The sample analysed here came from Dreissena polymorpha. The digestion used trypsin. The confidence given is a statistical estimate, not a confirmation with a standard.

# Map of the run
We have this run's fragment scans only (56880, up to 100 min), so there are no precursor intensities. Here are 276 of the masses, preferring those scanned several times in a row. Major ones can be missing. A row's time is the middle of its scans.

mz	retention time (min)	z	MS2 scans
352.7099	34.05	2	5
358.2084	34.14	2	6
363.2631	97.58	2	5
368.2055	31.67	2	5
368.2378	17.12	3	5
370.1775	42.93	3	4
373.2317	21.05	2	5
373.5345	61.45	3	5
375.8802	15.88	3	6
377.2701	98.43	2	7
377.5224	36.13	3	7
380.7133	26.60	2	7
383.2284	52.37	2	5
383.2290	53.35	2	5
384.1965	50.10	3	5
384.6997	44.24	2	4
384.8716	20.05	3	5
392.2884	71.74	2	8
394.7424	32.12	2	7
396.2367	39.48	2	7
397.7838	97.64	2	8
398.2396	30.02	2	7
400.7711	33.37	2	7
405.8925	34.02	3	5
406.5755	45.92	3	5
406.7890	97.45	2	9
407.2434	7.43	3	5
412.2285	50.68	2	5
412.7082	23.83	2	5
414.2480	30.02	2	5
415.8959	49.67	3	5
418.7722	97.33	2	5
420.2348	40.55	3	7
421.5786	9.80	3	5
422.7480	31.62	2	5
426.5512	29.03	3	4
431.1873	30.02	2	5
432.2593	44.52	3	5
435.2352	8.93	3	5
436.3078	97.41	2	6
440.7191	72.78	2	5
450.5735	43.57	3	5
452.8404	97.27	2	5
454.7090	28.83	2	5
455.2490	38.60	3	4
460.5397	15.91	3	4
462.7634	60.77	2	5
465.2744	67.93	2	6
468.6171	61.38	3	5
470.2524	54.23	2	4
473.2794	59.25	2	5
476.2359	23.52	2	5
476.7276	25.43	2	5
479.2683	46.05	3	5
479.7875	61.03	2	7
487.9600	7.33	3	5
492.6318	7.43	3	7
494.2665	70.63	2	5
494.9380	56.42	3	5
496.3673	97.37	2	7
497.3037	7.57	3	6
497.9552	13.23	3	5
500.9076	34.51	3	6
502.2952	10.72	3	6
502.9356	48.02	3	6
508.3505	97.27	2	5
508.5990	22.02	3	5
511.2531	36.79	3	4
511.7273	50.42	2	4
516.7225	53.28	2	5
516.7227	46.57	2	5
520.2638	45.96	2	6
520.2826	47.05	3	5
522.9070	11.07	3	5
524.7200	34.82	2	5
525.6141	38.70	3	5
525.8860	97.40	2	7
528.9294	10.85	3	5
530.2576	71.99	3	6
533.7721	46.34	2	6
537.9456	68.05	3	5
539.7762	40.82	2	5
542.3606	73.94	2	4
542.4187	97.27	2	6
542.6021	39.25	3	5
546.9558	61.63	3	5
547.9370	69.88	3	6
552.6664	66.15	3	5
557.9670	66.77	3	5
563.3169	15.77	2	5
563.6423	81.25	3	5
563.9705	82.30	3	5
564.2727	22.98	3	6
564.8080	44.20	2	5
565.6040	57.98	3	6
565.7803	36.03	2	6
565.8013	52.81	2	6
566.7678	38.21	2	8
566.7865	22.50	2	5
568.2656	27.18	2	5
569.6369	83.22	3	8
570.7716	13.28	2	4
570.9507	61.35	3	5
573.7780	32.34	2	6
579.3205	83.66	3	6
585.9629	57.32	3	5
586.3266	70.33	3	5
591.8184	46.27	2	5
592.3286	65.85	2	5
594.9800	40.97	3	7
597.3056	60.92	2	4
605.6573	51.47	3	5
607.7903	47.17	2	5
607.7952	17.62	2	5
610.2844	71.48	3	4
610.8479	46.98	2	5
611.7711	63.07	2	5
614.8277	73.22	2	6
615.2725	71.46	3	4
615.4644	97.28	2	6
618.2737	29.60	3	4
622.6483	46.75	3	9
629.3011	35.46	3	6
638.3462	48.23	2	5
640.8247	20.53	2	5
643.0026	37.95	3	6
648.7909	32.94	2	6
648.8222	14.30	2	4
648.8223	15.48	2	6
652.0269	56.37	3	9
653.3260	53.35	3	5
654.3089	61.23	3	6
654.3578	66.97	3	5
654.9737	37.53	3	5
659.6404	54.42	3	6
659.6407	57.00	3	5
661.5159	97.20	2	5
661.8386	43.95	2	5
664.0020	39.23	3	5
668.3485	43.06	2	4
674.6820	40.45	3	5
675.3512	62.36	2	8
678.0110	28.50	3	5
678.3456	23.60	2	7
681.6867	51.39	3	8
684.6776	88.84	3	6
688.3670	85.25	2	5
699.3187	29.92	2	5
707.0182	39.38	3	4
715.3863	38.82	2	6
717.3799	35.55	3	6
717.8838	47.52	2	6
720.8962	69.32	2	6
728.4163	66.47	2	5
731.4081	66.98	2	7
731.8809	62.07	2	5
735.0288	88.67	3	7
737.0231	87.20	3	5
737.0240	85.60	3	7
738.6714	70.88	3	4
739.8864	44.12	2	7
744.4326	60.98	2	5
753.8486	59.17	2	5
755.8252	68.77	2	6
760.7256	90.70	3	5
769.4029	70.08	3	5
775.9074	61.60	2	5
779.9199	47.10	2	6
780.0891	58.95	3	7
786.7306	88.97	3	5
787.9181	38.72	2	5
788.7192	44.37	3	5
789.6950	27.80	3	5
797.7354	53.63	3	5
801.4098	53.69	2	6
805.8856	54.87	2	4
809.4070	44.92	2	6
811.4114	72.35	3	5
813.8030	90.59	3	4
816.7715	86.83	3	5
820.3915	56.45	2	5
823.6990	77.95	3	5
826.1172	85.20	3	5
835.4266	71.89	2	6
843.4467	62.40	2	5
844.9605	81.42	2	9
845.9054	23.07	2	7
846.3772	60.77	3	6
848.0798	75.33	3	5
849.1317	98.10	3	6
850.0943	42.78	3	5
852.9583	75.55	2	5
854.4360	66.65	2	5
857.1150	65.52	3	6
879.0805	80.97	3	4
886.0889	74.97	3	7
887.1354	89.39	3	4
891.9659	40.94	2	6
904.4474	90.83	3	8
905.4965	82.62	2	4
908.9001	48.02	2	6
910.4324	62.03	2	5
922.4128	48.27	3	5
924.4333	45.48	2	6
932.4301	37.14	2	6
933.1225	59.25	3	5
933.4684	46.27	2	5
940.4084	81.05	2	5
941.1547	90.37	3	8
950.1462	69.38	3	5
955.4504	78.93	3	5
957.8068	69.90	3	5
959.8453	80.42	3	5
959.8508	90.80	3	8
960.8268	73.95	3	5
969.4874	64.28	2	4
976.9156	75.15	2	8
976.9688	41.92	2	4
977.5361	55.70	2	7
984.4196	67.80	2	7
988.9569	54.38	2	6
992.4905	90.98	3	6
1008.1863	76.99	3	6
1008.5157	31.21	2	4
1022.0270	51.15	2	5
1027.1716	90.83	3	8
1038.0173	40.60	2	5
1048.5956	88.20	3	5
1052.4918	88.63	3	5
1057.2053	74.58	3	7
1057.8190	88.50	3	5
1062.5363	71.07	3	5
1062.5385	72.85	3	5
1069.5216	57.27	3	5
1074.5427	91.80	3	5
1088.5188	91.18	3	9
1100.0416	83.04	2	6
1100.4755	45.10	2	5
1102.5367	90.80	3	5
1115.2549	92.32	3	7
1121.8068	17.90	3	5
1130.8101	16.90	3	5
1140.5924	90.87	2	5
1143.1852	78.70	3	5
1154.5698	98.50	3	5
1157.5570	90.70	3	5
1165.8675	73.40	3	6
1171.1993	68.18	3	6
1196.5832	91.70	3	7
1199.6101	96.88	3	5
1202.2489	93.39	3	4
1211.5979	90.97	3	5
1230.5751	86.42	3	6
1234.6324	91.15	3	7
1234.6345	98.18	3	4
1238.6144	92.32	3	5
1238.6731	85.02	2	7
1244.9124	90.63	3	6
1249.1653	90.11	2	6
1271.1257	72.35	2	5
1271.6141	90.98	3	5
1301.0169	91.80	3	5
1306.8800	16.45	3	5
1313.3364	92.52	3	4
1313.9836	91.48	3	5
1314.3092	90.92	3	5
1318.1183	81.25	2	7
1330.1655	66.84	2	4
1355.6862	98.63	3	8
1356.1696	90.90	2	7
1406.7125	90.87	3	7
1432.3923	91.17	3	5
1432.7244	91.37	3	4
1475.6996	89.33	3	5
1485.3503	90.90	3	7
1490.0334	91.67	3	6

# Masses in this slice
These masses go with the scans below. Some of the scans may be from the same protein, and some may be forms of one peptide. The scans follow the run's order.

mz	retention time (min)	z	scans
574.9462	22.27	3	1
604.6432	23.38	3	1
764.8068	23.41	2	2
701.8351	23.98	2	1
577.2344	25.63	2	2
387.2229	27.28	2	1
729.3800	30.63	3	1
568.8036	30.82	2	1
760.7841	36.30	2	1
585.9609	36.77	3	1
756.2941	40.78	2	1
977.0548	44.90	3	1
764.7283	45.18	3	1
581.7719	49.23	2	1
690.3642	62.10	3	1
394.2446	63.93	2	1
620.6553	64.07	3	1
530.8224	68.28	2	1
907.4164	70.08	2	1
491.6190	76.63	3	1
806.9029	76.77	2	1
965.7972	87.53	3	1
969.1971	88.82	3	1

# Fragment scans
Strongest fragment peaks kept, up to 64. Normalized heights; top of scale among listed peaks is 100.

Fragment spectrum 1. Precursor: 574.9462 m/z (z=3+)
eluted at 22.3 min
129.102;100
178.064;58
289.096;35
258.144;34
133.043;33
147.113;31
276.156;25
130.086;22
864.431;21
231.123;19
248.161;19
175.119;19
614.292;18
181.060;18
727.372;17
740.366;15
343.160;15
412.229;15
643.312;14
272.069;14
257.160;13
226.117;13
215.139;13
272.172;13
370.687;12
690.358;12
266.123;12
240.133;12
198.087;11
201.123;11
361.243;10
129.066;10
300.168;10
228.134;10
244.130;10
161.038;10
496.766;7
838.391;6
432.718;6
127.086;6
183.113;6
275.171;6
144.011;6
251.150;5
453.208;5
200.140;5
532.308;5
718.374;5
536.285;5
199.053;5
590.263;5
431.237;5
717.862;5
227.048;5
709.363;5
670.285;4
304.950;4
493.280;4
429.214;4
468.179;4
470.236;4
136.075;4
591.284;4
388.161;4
Best hit: C[+57.0215]QVDLDKHLSDHQK
Probability correct: 99%
Assignments:
129.102,y1-18
130.086,y1-17
133.043,a1
147.113,y1
257.160,y2-18
258.144,y2-17
272.069,b2-17
275.171,y2
289.096,b2
343.160,int(QVD)
388.161,b3
412.229,y3
432.718,y7^2+
453.208,int(HLSD)
468.179,int(SDHQ)
496.766,y8^2+
614.292,y5
709.363,y6-18
717.862,y12^2+
727.372,y6
864.431,y7

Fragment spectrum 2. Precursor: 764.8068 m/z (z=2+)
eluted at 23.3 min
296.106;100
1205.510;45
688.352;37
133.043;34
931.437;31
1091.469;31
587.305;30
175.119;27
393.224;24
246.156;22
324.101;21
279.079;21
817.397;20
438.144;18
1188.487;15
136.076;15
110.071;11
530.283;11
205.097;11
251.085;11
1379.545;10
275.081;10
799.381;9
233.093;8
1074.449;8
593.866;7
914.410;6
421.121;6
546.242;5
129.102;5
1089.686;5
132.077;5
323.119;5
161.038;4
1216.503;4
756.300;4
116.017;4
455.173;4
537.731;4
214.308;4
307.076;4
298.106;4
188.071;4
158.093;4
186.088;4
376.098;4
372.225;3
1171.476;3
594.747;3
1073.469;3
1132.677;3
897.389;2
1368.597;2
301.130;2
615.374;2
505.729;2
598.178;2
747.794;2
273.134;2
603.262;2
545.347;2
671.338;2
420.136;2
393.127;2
Best hit: C[+57.0215]YNC[+57.0215]NETGHFAR
Probability correct: 99%
Assignments:
110.071,imm. H
133.043,a1
136.076,imm. Y
158.093,y1-17
175.119,y1
246.156,y2
275.081,int(NC[+57.0215])
296.106,a2
324.101,b2
393.224,y3
420.136,b3-18
421.121,b3-17
438.144,b3
530.283,y4
537.731,y9-17^2+
546.242,y9^2+
587.305,y5
594.747,y10-17^2+
598.178,b4
603.262,y10^2+
688.352,y6
756.300,p-17^2+
799.381,y7-18
817.397,y7
914.410,y8-17
931.437,y8
1073.469,y9-18
1074.449,y9-17
1091.469,y9
1188.487,y10-17
1205.510,y10

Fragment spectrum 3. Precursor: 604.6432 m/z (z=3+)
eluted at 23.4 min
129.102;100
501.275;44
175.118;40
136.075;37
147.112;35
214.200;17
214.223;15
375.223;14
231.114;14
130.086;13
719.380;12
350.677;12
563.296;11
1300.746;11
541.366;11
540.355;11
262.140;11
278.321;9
Best hit: unknown

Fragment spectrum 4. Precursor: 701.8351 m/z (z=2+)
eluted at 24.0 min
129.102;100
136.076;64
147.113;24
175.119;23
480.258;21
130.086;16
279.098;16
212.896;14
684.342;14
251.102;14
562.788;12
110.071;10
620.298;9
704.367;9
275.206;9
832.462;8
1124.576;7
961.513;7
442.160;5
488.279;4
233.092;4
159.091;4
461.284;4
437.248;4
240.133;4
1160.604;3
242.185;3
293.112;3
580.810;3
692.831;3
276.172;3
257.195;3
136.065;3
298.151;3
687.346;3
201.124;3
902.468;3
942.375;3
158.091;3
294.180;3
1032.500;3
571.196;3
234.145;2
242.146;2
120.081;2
Best hit: YDYEKNEWKK
Probability correct: 99%
Assignments:
129.102,y1-18
130.086,y1-17
136.076,imm. Y
147.113,y1
159.091,imm. W
251.102,a2
257.195,y2-18
275.206,y2
279.098,b2
293.112,int(YE)
442.160,b3
461.284,y3
562.788,y8^2+
571.196,b4
620.298,y9^2+
687.346,y5-17
692.831,p-18^2+
704.367,y5
832.462,y6
942.375,b7
961.513,y7
1124.576,y8

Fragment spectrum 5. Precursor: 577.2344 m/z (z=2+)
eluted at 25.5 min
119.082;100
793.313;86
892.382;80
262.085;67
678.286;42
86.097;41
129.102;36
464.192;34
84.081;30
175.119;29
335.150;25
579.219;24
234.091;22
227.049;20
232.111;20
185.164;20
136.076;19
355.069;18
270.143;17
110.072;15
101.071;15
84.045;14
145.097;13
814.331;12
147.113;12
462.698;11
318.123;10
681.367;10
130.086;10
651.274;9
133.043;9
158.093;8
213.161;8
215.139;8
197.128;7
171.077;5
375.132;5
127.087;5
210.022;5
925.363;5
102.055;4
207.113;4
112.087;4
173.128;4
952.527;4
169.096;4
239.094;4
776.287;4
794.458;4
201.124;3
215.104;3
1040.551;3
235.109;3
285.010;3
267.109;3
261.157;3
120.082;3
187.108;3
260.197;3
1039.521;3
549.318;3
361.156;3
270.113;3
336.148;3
Best hit: TC[+57.0215]VDVDEC[+57.0215]R
Probability correct: 99%
Assignments:
84.045,imm. E-18
102.055,imm. E
112.087,imm. R-17
133.043,imm. C(cam)
158.093,y1-17
175.119,y1
187.108,int(VD-28)
215.104,int(VD)
234.091,a2
262.085,b2
318.123,y2-17
335.150,y2
361.156,b3
375.132,int(C[+57.0215]VD)
464.192,y3
579.219,y4
678.286,y5
776.287,y6-17
793.313,y6
892.382,y7

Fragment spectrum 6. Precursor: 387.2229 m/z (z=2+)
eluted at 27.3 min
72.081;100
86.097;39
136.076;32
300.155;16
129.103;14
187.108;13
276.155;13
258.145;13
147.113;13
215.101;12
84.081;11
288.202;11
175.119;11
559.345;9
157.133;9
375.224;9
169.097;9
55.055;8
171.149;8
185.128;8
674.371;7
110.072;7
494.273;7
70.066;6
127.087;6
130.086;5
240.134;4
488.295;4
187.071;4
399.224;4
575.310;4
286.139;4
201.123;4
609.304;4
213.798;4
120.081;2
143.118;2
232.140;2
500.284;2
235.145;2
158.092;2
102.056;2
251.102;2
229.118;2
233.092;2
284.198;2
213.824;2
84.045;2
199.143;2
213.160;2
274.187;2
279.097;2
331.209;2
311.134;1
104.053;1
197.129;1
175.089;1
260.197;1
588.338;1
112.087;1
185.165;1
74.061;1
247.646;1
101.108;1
Best hit: VDALVEK
Probability correct: 99%
Assignments:
72.081,imm. V
84.045,imm. E-18
84.081,imm. K-17
86.097,imm. L/I
101.108,imm. K
102.056,imm. E
129.103,y1-18
130.086,y1-17
147.113,y1
157.133,int(AL-28)
185.128,int(AL)
185.165,int(LV-28)
187.071,int(DA)
187.108,a2
201.123,int(VE-28)
213.160,int(LV)
215.101,b2
229.118,int(VE)
258.145,a3
276.155,y2
284.198,int(ALV)
286.139,b3
300.155,int(DAL)
375.224,y3
399.224,b4
559.345,y5
674.371,y6

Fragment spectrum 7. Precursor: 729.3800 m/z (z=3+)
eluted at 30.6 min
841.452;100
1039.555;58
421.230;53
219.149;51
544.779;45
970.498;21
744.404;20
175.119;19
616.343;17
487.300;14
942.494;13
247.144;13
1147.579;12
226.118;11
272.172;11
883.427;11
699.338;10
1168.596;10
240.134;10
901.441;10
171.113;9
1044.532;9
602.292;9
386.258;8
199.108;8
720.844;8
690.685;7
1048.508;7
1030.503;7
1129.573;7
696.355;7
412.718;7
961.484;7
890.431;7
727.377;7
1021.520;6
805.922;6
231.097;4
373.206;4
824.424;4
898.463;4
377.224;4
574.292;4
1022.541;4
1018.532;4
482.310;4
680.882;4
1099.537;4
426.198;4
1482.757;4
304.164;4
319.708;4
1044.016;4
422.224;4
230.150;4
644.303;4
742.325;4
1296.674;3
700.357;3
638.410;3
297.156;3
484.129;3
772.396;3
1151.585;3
Best hit: VFGSGQKGEKEPTPQEAIQR
Probability correct: 99%
Assignments:
171.113,int(PT-28)
175.119,y1
199.108,int(PT)
219.149,a2
226.118,int(PQ)
247.144,b2
304.164,b3
412.718,y7-17^2+
421.230,y7^2+
426.198,int(PQEA)
487.300,y4
574.292,b11^2+
616.343,y5
696.355,y19^3+
727.377,y6-17
744.404,y6
805.922,y14^2+
824.424,y7-17
841.452,y7
890.431,b9
898.463,y16^2+
942.494,y8
961.484,y18-18^2+
970.498,y18^2+
1018.532,b10
1039.555,y9
1129.573,b11-18
1147.579,b11
1168.596,y10
1482.757,y13

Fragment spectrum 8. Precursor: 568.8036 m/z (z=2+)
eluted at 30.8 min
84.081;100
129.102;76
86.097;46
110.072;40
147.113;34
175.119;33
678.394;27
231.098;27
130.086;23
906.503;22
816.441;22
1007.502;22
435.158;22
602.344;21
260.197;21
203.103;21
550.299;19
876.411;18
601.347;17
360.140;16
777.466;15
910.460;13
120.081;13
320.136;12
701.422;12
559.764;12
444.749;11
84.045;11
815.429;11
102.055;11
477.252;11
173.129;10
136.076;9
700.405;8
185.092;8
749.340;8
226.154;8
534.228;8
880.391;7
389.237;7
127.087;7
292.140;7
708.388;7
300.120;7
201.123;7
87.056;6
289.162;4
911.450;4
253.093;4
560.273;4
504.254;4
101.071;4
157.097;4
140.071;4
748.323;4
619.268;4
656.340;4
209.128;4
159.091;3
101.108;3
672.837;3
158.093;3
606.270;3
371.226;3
Best hit: TEEVKEVFR
Probability correct: 95%
Assignments:
84.045,imm. E-18
84.081,imm. K-17
101.108,imm. K
102.055,imm. E
120.081,imm. F
158.093,y1-17
175.119,y1
203.103,a2
231.098,b2
360.140,b3
389.237,y6^2+
444.749,y7-18^2+
550.299,y4
678.394,y5
777.466,y6
906.503,y7

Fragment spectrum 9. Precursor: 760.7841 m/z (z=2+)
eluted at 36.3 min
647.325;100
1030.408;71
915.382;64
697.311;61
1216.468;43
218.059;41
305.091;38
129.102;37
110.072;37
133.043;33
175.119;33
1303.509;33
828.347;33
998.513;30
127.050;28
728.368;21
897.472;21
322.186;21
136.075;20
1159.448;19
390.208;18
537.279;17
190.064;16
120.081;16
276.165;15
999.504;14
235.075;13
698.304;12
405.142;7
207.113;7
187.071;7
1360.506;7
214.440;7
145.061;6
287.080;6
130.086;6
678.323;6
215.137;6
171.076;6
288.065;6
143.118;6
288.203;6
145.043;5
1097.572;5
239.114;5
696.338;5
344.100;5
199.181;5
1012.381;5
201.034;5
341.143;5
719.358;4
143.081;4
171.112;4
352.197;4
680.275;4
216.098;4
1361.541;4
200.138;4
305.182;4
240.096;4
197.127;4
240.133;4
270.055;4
Best hit: C[+57.0215]GSGEDSMC[+57.0215]FNTR
Probability correct: 99%
Assignments:
120.081,imm. F
127.050,int(GS-18)
133.043,a1
145.061,int(GS)
175.119,y1
187.071,int(GE)
190.064,a2
216.098,int(NT)
218.059,b2
276.165,y2
287.080,b3-18
305.091,b3
344.100,b4-18
390.208,y3
537.279,y4
680.275,y5-17
697.311,y5
828.347,y6
915.382,y7
1012.381,y8-18
1030.408,y8
1159.448,y9
1216.468,y10
1303.509,y11
1360.506,y12

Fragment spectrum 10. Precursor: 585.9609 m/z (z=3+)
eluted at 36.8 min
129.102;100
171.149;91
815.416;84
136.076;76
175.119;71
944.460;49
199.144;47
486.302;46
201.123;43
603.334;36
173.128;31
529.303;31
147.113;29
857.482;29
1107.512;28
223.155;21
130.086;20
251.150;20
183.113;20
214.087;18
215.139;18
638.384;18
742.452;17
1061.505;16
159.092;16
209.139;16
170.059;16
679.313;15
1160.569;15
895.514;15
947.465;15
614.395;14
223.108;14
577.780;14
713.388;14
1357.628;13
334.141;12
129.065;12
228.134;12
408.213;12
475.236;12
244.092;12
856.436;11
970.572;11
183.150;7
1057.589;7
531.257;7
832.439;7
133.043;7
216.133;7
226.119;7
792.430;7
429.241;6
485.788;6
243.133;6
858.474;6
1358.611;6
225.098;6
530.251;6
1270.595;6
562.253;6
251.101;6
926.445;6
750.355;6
Best hit: VVVTSYYEPDKYHR
Probability correct: 99%
Assignments:
136.076,imm. Y
171.149,a2
173.128,int(VT-28)
175.119,y1
183.113,int(VT-18)
199.144,b2
201.123,int(VT)
223.108,int(SY-28)
251.101,int(SY)
408.213,y6^2+
475.236,y3
603.334,y4
679.313,y10^2+
815.416,y6
926.445,y7-18
944.460,y7
1107.512,y8
1270.595,y9
1357.628,y10

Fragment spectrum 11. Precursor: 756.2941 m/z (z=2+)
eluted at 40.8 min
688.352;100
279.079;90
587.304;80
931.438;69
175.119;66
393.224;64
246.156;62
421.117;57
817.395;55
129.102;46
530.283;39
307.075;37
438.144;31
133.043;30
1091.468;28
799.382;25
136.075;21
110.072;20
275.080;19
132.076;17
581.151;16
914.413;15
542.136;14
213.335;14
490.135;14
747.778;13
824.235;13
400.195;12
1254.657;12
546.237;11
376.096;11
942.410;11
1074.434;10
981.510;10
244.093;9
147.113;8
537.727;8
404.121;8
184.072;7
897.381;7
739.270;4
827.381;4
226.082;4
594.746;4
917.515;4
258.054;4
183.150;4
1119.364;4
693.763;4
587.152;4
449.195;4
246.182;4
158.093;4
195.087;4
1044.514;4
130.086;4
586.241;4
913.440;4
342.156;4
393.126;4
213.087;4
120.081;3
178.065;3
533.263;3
Against scan 2, this peptide measures about 17.03 Da lighter. Shared peaks include scan 2's y3, y4, y5, y6, y7, y8, y9 and y9^2+. Shifted by that mass, divided by the ion's charge: that scan's b3 to 421.117, b4 to 581.151, y10^2+ to 594.746.
Best hit: C[+57.0215]YN[-17.0265]C[+57.0215]NETGHFAR
Probability correct: 70%
Assignments:
110.072,imm. H
120.081,imm. F
133.043,a1
136.075,imm. Y
158.093,y1-17
175.119,y1
195.087,int(GH)
226.082,int(NE-18)
244.093,int(NE)
246.156,y2
258.054,int(N[-17.0265]C[+57.0215])
275.080,int(C[+57.0215]N)
342.156,int(GHF)
393.126,a3
393.224,y3
400.195,y7-18^2+
404.121,int(C[+57.0215]NE)
421.117,b3
530.283,y4
537.727,y9-17^2+
546.237,y9^2+
581.151,b4
587.304,y5
594.746,y10^2+
688.352,y6
747.778,p-17^2+
799.382,y7-18
817.395,y7
824.235,b6
914.413,y8-17
931.438,y8
1074.434,y9-17
1091.468,y9
1119.364,b9

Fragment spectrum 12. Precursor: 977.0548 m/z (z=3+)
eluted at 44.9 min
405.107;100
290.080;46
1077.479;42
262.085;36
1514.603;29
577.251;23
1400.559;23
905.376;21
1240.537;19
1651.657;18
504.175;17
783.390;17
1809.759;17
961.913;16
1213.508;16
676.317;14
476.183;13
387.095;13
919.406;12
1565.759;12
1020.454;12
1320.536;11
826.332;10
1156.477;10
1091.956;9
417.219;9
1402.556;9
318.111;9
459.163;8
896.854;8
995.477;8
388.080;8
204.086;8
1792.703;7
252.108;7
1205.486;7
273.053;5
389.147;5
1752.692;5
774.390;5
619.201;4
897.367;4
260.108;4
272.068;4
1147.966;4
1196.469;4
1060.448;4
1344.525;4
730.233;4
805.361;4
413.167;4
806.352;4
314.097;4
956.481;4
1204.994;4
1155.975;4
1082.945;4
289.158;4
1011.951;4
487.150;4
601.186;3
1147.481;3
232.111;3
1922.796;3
Best hit: C[+57.0215]EDVDEC[+57.0215]VIGTHNC[+57.0215]YGTNEVC[+57.0215]QNR
Probability correct: 99%
Assignments:
232.111,int(C[+57.0215]V-28)
252.108,int(HN)
260.108,int(C[+57.0215]V)
262.085,a2
272.068,b2-18
289.158,y2
290.080,b2
387.095,b3-18
389.147,int(EC[+57.0215]V)
405.107,b3
417.219,y3
476.183,a4
504.175,b4
577.251,y4
601.186,b5-18
619.201,b5
676.317,y5
730.233,b6-18
805.361,y6
826.332,y13^2+
896.854,y15-17^2+
905.376,y15^2+
919.406,y7
961.913,y16^2+
1020.454,y8
1060.448,y9-17
1077.479,y9
1082.945,y18-17^2+
1147.481,y19-17^2+
1155.975,y19^2+
1156.477,y19^2+ isotope
1204.994,y20-17^2+
1205.486,y20-17^2+ isotope
1213.508,y20^2+
1240.537,y10
1320.536,y22^2+
1400.559,y11
1514.603,y12
1651.657,y13
1752.692,y14
1792.703,y15-17
1809.759,y15
1922.796,y16

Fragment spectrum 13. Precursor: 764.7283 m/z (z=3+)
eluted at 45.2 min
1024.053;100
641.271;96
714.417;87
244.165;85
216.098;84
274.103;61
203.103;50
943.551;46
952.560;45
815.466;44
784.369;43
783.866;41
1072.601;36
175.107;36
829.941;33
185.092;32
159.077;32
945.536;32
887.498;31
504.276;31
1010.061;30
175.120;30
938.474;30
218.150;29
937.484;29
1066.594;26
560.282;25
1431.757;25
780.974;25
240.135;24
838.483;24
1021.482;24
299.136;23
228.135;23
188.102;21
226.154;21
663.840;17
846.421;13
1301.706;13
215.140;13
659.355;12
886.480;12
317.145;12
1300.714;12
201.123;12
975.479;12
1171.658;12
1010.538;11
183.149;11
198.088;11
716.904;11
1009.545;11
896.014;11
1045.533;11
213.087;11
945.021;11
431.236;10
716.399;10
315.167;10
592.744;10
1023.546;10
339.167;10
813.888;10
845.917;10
Best hit: no peptide assigned

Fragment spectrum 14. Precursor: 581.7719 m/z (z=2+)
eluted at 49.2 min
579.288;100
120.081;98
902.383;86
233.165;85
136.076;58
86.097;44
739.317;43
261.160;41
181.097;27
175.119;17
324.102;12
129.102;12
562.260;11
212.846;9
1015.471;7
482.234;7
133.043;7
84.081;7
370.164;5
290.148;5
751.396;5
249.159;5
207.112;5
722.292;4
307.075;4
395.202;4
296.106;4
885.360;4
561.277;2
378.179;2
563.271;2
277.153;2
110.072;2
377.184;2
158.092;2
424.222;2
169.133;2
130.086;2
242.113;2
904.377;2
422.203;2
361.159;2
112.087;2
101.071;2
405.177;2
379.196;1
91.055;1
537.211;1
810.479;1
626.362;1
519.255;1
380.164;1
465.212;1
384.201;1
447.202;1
Best hit: FLYC[+57.0215]PSGYR
Probability correct: 99%
Assignments:
86.097,imm. L/I
112.087,imm. R-17
120.081,imm. F
133.043,imm. C(cam)
136.076,imm. Y
158.092,y1-17
175.119,y1
233.165,a2
242.113,int(PSG)
249.159,int(LY-28)
261.160,b2
277.153,int(LY)
290.148,y5^2+
296.106,int(YC[+57.0215]-28)
324.102,int(YC[+57.0215])
361.159,y6-18^2+
370.164,y6^2+
378.179,y3-17
395.202,y3
405.177,int(PSGY)
424.222,b3
465.212,y4-17
482.234,y4
561.277,y5-18
562.260,y5-17
579.288,y5
722.292,y6-17
739.317,y6
885.360,y7-17
902.383,y7
1015.471,y8

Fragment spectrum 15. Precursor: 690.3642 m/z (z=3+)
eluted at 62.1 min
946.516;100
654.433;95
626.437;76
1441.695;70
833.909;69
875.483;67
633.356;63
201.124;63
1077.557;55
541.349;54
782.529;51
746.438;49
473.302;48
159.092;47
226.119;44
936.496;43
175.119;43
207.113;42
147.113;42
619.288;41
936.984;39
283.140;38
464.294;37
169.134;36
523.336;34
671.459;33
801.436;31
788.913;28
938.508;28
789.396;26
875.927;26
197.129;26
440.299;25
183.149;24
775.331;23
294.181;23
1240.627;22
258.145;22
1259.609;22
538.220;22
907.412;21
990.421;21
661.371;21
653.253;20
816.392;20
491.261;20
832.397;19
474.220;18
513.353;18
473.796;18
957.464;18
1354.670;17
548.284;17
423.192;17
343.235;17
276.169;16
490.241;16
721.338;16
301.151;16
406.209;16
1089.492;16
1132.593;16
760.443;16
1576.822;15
Best hit: VPPPTPIN[+0.9840]QWHGGVWVGAR
Probability correct: 30%
Other candidates: VPPPTPINQWHGGVWVGAR picked at isotope +1 [25%]; VPPPTPINQ[+0.9840]WHGGVWVGAR [10%]
Assignments under the best match:
159.092,imm. W
169.134,a2
175.119,y1
197.129,b2
276.169,b3-18
294.181,b3
789.396,y14^2+
801.436,y8
936.984,y17^2+
938.508,y9

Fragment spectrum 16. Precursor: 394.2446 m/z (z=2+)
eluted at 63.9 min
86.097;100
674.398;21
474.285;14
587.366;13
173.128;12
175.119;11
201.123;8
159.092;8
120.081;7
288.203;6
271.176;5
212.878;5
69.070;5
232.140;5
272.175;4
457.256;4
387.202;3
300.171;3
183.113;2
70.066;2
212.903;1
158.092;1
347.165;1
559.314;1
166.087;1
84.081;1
Best hit: no reliable match

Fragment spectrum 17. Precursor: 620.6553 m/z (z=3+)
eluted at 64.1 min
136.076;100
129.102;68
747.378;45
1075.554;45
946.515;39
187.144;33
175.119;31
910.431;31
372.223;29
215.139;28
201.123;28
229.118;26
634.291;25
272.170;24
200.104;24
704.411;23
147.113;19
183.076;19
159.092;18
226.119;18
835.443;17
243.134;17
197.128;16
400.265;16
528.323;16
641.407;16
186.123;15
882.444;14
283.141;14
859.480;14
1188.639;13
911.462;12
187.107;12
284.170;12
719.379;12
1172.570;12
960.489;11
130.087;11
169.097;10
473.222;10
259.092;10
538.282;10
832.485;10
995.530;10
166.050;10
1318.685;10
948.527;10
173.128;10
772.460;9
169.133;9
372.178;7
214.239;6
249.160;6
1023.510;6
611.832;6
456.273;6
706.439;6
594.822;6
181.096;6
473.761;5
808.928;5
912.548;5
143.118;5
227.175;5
Best hit: AQTLEEIESSMLQKPR
Probability correct: 99%
Assignments:
175.119,y1
183.076,b2-17
200.104,b2
272.170,y2
283.141,b3-18
372.178,int(LEE)
400.265,y3
473.222,int(TLEE)
473.761,y8^2+
528.323,y4
538.282,y9^2+
594.822,y10^2+
641.407,y5
859.480,y7
946.515,y8
1075.554,y9
1188.639,y10

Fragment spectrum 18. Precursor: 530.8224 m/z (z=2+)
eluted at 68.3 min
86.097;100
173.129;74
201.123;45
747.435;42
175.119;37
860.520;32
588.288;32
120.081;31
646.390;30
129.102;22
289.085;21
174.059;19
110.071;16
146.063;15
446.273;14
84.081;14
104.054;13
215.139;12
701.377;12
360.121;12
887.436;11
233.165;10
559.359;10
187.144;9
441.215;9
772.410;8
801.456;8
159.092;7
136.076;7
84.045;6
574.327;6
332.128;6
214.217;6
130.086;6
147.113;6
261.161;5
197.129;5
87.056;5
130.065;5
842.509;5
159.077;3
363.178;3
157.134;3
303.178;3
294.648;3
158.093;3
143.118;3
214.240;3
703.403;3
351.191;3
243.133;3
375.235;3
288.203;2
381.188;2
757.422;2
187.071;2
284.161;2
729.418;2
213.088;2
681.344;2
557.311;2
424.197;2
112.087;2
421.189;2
Best hit: SLLTSLATVR
Probability correct: 99%
Assignments:
86.097,imm. L/I
112.087,imm. R-17
158.093,y1-17
173.129,a2
175.119,y1
187.144,int(LT-28)
197.129,int(LT-18)
201.123,b2
215.139,int(LT)
375.235,y3
446.273,y4
559.359,y5
646.390,y6
729.418,y7-18
747.435,y7
842.509,y8-18
860.520,y8

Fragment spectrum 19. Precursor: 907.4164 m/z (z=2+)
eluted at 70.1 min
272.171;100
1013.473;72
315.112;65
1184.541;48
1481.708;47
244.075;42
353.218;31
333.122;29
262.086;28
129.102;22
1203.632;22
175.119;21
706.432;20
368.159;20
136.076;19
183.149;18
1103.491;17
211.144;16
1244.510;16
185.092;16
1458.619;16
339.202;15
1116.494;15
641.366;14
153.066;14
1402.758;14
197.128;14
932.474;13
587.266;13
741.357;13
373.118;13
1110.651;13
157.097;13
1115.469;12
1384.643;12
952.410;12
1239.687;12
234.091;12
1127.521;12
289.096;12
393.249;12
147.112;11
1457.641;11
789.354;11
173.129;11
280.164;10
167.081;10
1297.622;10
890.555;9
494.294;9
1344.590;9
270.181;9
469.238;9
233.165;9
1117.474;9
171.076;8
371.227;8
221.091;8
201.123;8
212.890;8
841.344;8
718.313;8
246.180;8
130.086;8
Best hit: C[+57.0215]TAPSIGNPC[+57.0215]DFTFVK
Probability correct: 99%
Assignments:
129.102,y1-18
130.086,y1-17
147.112,y1
234.091,a2
244.075,b2-18
246.180,y2
262.086,b2
315.112,b3-18
333.122,b3
373.118,int(PC[+57.0215]D)
393.249,y3
469.238,int(PSIGN)
494.294,y4
641.366,y5
741.357,y13^2+
1013.473,y8
1127.521,y9
1184.541,y10
1297.622,y11
1384.643,y12
1481.708,y13

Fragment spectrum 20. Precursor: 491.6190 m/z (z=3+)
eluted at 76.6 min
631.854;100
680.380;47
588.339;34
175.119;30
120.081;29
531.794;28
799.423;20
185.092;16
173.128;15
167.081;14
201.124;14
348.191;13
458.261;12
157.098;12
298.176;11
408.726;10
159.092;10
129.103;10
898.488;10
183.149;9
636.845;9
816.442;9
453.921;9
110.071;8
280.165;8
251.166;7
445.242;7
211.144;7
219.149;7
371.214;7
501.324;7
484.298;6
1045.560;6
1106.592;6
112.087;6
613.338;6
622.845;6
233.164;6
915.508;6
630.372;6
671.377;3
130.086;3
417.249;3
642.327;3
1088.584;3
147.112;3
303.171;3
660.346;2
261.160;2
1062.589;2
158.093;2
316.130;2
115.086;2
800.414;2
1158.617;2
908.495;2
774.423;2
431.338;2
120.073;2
Best hit: LPSLFVWEIGRR
Probability correct: 99%
Assignments:
112.087,imm. R-17
120.081,imm. F
157.098,int(PS-28)
158.093,y1-17
159.092,imm. W
167.081,int(PS-18)
173.128,int(SL-28)
175.119,y1
183.149,a2
185.092,int(PS)
201.124,int(SL)
211.144,b2
233.164,int(LF-28)
251.166,y4^2+
261.160,int(LF)
280.165,b3-18
298.176,b3
316.130,int(WE)
348.191,int(SLF)
371.214,y3-17
408.726,y6^2+
445.242,int(PSLF)
453.921,y11^3+
458.261,y7^2+
484.298,y4-17
501.324,y4
531.794,y8^2+
588.339,y9^2+
613.338,y5-17
622.845,y10-18^2+
630.372,y5
631.854,y10^2+
671.377,y11-18^2+
680.380,y11^2+
799.423,y6-17
816.442,y6
898.488,y7-17
915.508,y7
1045.560,y8-17
1062.589,y8

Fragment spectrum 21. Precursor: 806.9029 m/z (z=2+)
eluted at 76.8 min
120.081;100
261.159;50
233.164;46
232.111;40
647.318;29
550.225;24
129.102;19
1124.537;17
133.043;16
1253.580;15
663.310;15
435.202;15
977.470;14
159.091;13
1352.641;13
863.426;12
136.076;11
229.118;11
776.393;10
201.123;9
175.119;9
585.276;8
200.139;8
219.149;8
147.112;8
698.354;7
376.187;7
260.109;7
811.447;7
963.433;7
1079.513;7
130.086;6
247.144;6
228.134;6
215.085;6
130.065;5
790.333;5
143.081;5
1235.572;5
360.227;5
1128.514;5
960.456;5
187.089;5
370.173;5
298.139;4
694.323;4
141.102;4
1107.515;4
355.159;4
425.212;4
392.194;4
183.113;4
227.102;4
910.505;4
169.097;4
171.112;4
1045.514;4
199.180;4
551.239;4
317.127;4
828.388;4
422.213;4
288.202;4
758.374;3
Best hit: IFVEFNSLIDC[+57.0215]QK
Probability correct: 99%
Assignments:
120.081,imm. F
129.102,y1-18
130.086,y1-17
133.043,imm. C(cam)
147.112,y1
183.113,int(SL-18)
201.123,int(SL)
219.149,int(FV-28)
229.118,int(VE)
233.164,a2
247.144,int(FV)
261.159,b2
360.227,b3
376.187,int(FVE)
435.202,y3
550.225,y4
663.310,y5
776.393,y6
863.426,y7
977.470,y8
1107.515,y9-17
1124.537,y9
1235.572,y10-18
1253.580,y10
1352.641,y11

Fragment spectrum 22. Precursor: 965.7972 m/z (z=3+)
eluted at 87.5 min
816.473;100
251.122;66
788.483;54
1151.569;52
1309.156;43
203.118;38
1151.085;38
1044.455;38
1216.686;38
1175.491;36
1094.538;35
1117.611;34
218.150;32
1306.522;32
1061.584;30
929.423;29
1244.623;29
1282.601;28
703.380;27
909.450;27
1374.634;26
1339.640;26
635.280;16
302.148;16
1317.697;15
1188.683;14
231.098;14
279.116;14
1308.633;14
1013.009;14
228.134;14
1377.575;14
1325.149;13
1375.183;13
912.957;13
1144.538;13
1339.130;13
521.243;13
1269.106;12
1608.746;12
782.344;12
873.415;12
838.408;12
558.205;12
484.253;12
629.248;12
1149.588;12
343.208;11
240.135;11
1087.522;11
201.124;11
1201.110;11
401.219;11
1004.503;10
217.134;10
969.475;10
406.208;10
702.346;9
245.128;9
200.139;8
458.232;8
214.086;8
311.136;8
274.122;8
Best hit: RLYVGNIPFGVTEAAMMDFFNDQMK picked at isotope +1
Probability correct: 99%
Assignments:
217.134,b3^2+
274.122,int(AAM)
302.148,int(PFG)
401.219,int(PFGV)
406.208,y3
521.243,y4
635.280,y5
703.380,b6
782.344,y6
788.483,a7
816.473,b7
929.423,y7
1044.455,y8
1117.611,b10
1175.491,y9
1188.683,a11
1216.686,b11
1306.522,y10
1374.634,b24^2+
1377.575,y11

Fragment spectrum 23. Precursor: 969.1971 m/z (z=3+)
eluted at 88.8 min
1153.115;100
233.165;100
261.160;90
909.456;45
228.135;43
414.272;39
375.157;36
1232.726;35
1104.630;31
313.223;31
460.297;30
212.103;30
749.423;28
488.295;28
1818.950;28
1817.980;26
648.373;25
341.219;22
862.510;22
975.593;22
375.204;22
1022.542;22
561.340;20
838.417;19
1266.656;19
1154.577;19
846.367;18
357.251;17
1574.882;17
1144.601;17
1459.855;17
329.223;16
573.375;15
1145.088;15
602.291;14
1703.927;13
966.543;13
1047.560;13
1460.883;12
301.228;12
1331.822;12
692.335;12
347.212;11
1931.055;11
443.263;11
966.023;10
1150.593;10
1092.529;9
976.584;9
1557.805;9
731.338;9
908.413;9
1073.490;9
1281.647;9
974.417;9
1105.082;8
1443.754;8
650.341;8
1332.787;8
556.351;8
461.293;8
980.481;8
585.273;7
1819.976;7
Best hit: IFIGGLPNYLNEDQVKELLTSFGPLK
Probability correct: 99%
Assignments:
212.103,int(PN)
228.135,int(LN)
233.165,a2
261.160,b2
341.219,int(IGGL)
357.251,y3
375.204,int(FIGG)
414.272,y4
561.340,y5
602.291,int(PNYLN)
648.373,y6
731.338,int(PNYLNE)
749.423,y7
862.510,y8
966.023,y17^2+
975.593,y9
1022.542,b18^2+
1047.560,y18^2+
1104.630,y10
1144.601,y20-17^2+
1153.115,y20^2+
1232.726,y11
1459.855,y13
1574.882,y14
1703.927,y15
1817.980,y16
1931.055,y17
Probable second peptide in the scan: EKLC[+57.0215]YVALDFEQEMQIASTSSSLEK (3+), giving y6 650.341, y8 838.417, y9 909.456, y11 1150.593, y12 1281.647

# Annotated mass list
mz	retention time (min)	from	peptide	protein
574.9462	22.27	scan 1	C[+57.0215]QVDLDKHLSDHQK	Uncharacterized protein (A0A9D4BXR6)
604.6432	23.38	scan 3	no label	-
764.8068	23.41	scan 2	C[+57.0215]YNC[+57.0215]NETGHFAR	a variant or close relative of CCHC-type domain-containing protein (A0A9D4RP81)
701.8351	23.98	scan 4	YDYEKNEWKK	Cytochrome c oxidase subunit 4 (A0A9D4E7E2)
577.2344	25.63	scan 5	TC[+57.0215]VDVDEC[+57.0215]R	EGF-like domain-containing protein (A0A9D4MSG1)
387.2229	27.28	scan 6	VDALVEK	Cytochrome c oxidase subunit 4 (A0A9D4E7E2)
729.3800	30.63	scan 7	VFGSGQKGEKEPTPQEAIQR	Uncharacterized protein (A0A9D4E2U0)
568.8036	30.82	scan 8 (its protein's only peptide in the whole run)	TEEVKEVFR	Uncharacterized protein (A0A9D4K1R0) (rests on one peptide)
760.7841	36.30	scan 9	C[+57.0215]GSGEDSMC[+57.0215]FNTR	EGF-like domain-containing protein (A0A9D4MSG1)
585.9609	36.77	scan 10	VVVTSYYEPDKYHR	Splicing factor U2AF subunit (A0A9D4RC58)
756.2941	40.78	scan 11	C[+57.0215]YN[-17.0265]C[+57.0215]NETGHFAR (uncertain)	a variant or close relative of CCHC-type domain-containing protein (A0A9D4RP81), if the peptide is right
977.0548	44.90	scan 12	C[+57.0215]EDVDEC[+57.0215]VIGTHNC[+57.0215]YGTNEVC[+57.0215]QNR	EGF-like domain-containing protein (A0A9D4MSG1)
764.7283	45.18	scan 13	no label	-
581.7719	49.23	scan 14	FLYC[+57.0215]PSGYR	Uncharacterized protein (A0A9D4LQP6)
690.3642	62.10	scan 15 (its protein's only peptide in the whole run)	VPPPTPIN[+0.9840]QWHGGVWVGAR (only a guess)	C-type lectin domain-containing protein (A0A9D4LFY5), if the peptide is right (rests on one peptide)
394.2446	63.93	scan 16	no label	-
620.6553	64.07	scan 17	AQTLEEIESSMLQKPR	Uncharacterized protein (A0A9D4CRF1)
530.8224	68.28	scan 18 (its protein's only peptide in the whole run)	SLLTSLATVR	Protein kinase domain-containing protein (A0A9D4KR20) (rests on one peptide)
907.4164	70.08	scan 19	C[+57.0215]TAPSIGNPC[+57.0215]DFTFVK	EGF-like domain-containing protein (A0A9D4MSG1)
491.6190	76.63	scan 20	LPSLFVWEIGRR	Uncharacterized protein (A0A9D4BXR6)
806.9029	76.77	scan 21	IFVEFNSLIDC[+57.0215]QK	Splicing factor U2AF subunit (A0A9D4RC58)
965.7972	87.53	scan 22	RLYVGNIPFGVTEAAMMDFFNDQMK picked at isotope +1	Splicing factor U2AF subunit (A0A9D4RC58)
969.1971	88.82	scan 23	IFIGGLPNYLNEDQVKELLTSFGPLK	Splicing factor U2AF subunit (A0A9D4RC58)

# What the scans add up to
- Scans 1 and 20: 2 peptides of Uncharacterized protein (DPMN_072684, A0A9D4BXR6). These scans cover residues 86-99 and 150-161 of its 269 residues.
- Scans 4 and 6: 2 peptides of Cytochrome c oxidase subunit 4 (DPMN_175870, A0A9D4E7E2). These scans cover residues 32-38 and 197-206 of its 206 residues.
- Scans 5, 9, 12 and 19: 4 peptides of EGF-like domain-containing protein (DPMN_004896, A0A9D4MSG1). These scans cover residues 123-138, 229-252, 549-557 and 608-620 of its 903 residues.
- Scans 10, 21, 22 and 23: 4 peptides of Splicing factor U2AF subunit (DPMN_024274, A0A9D4RC58). These scans cover residues 133-157, 244-269, 408-420 and 434-447 of its 450 residues.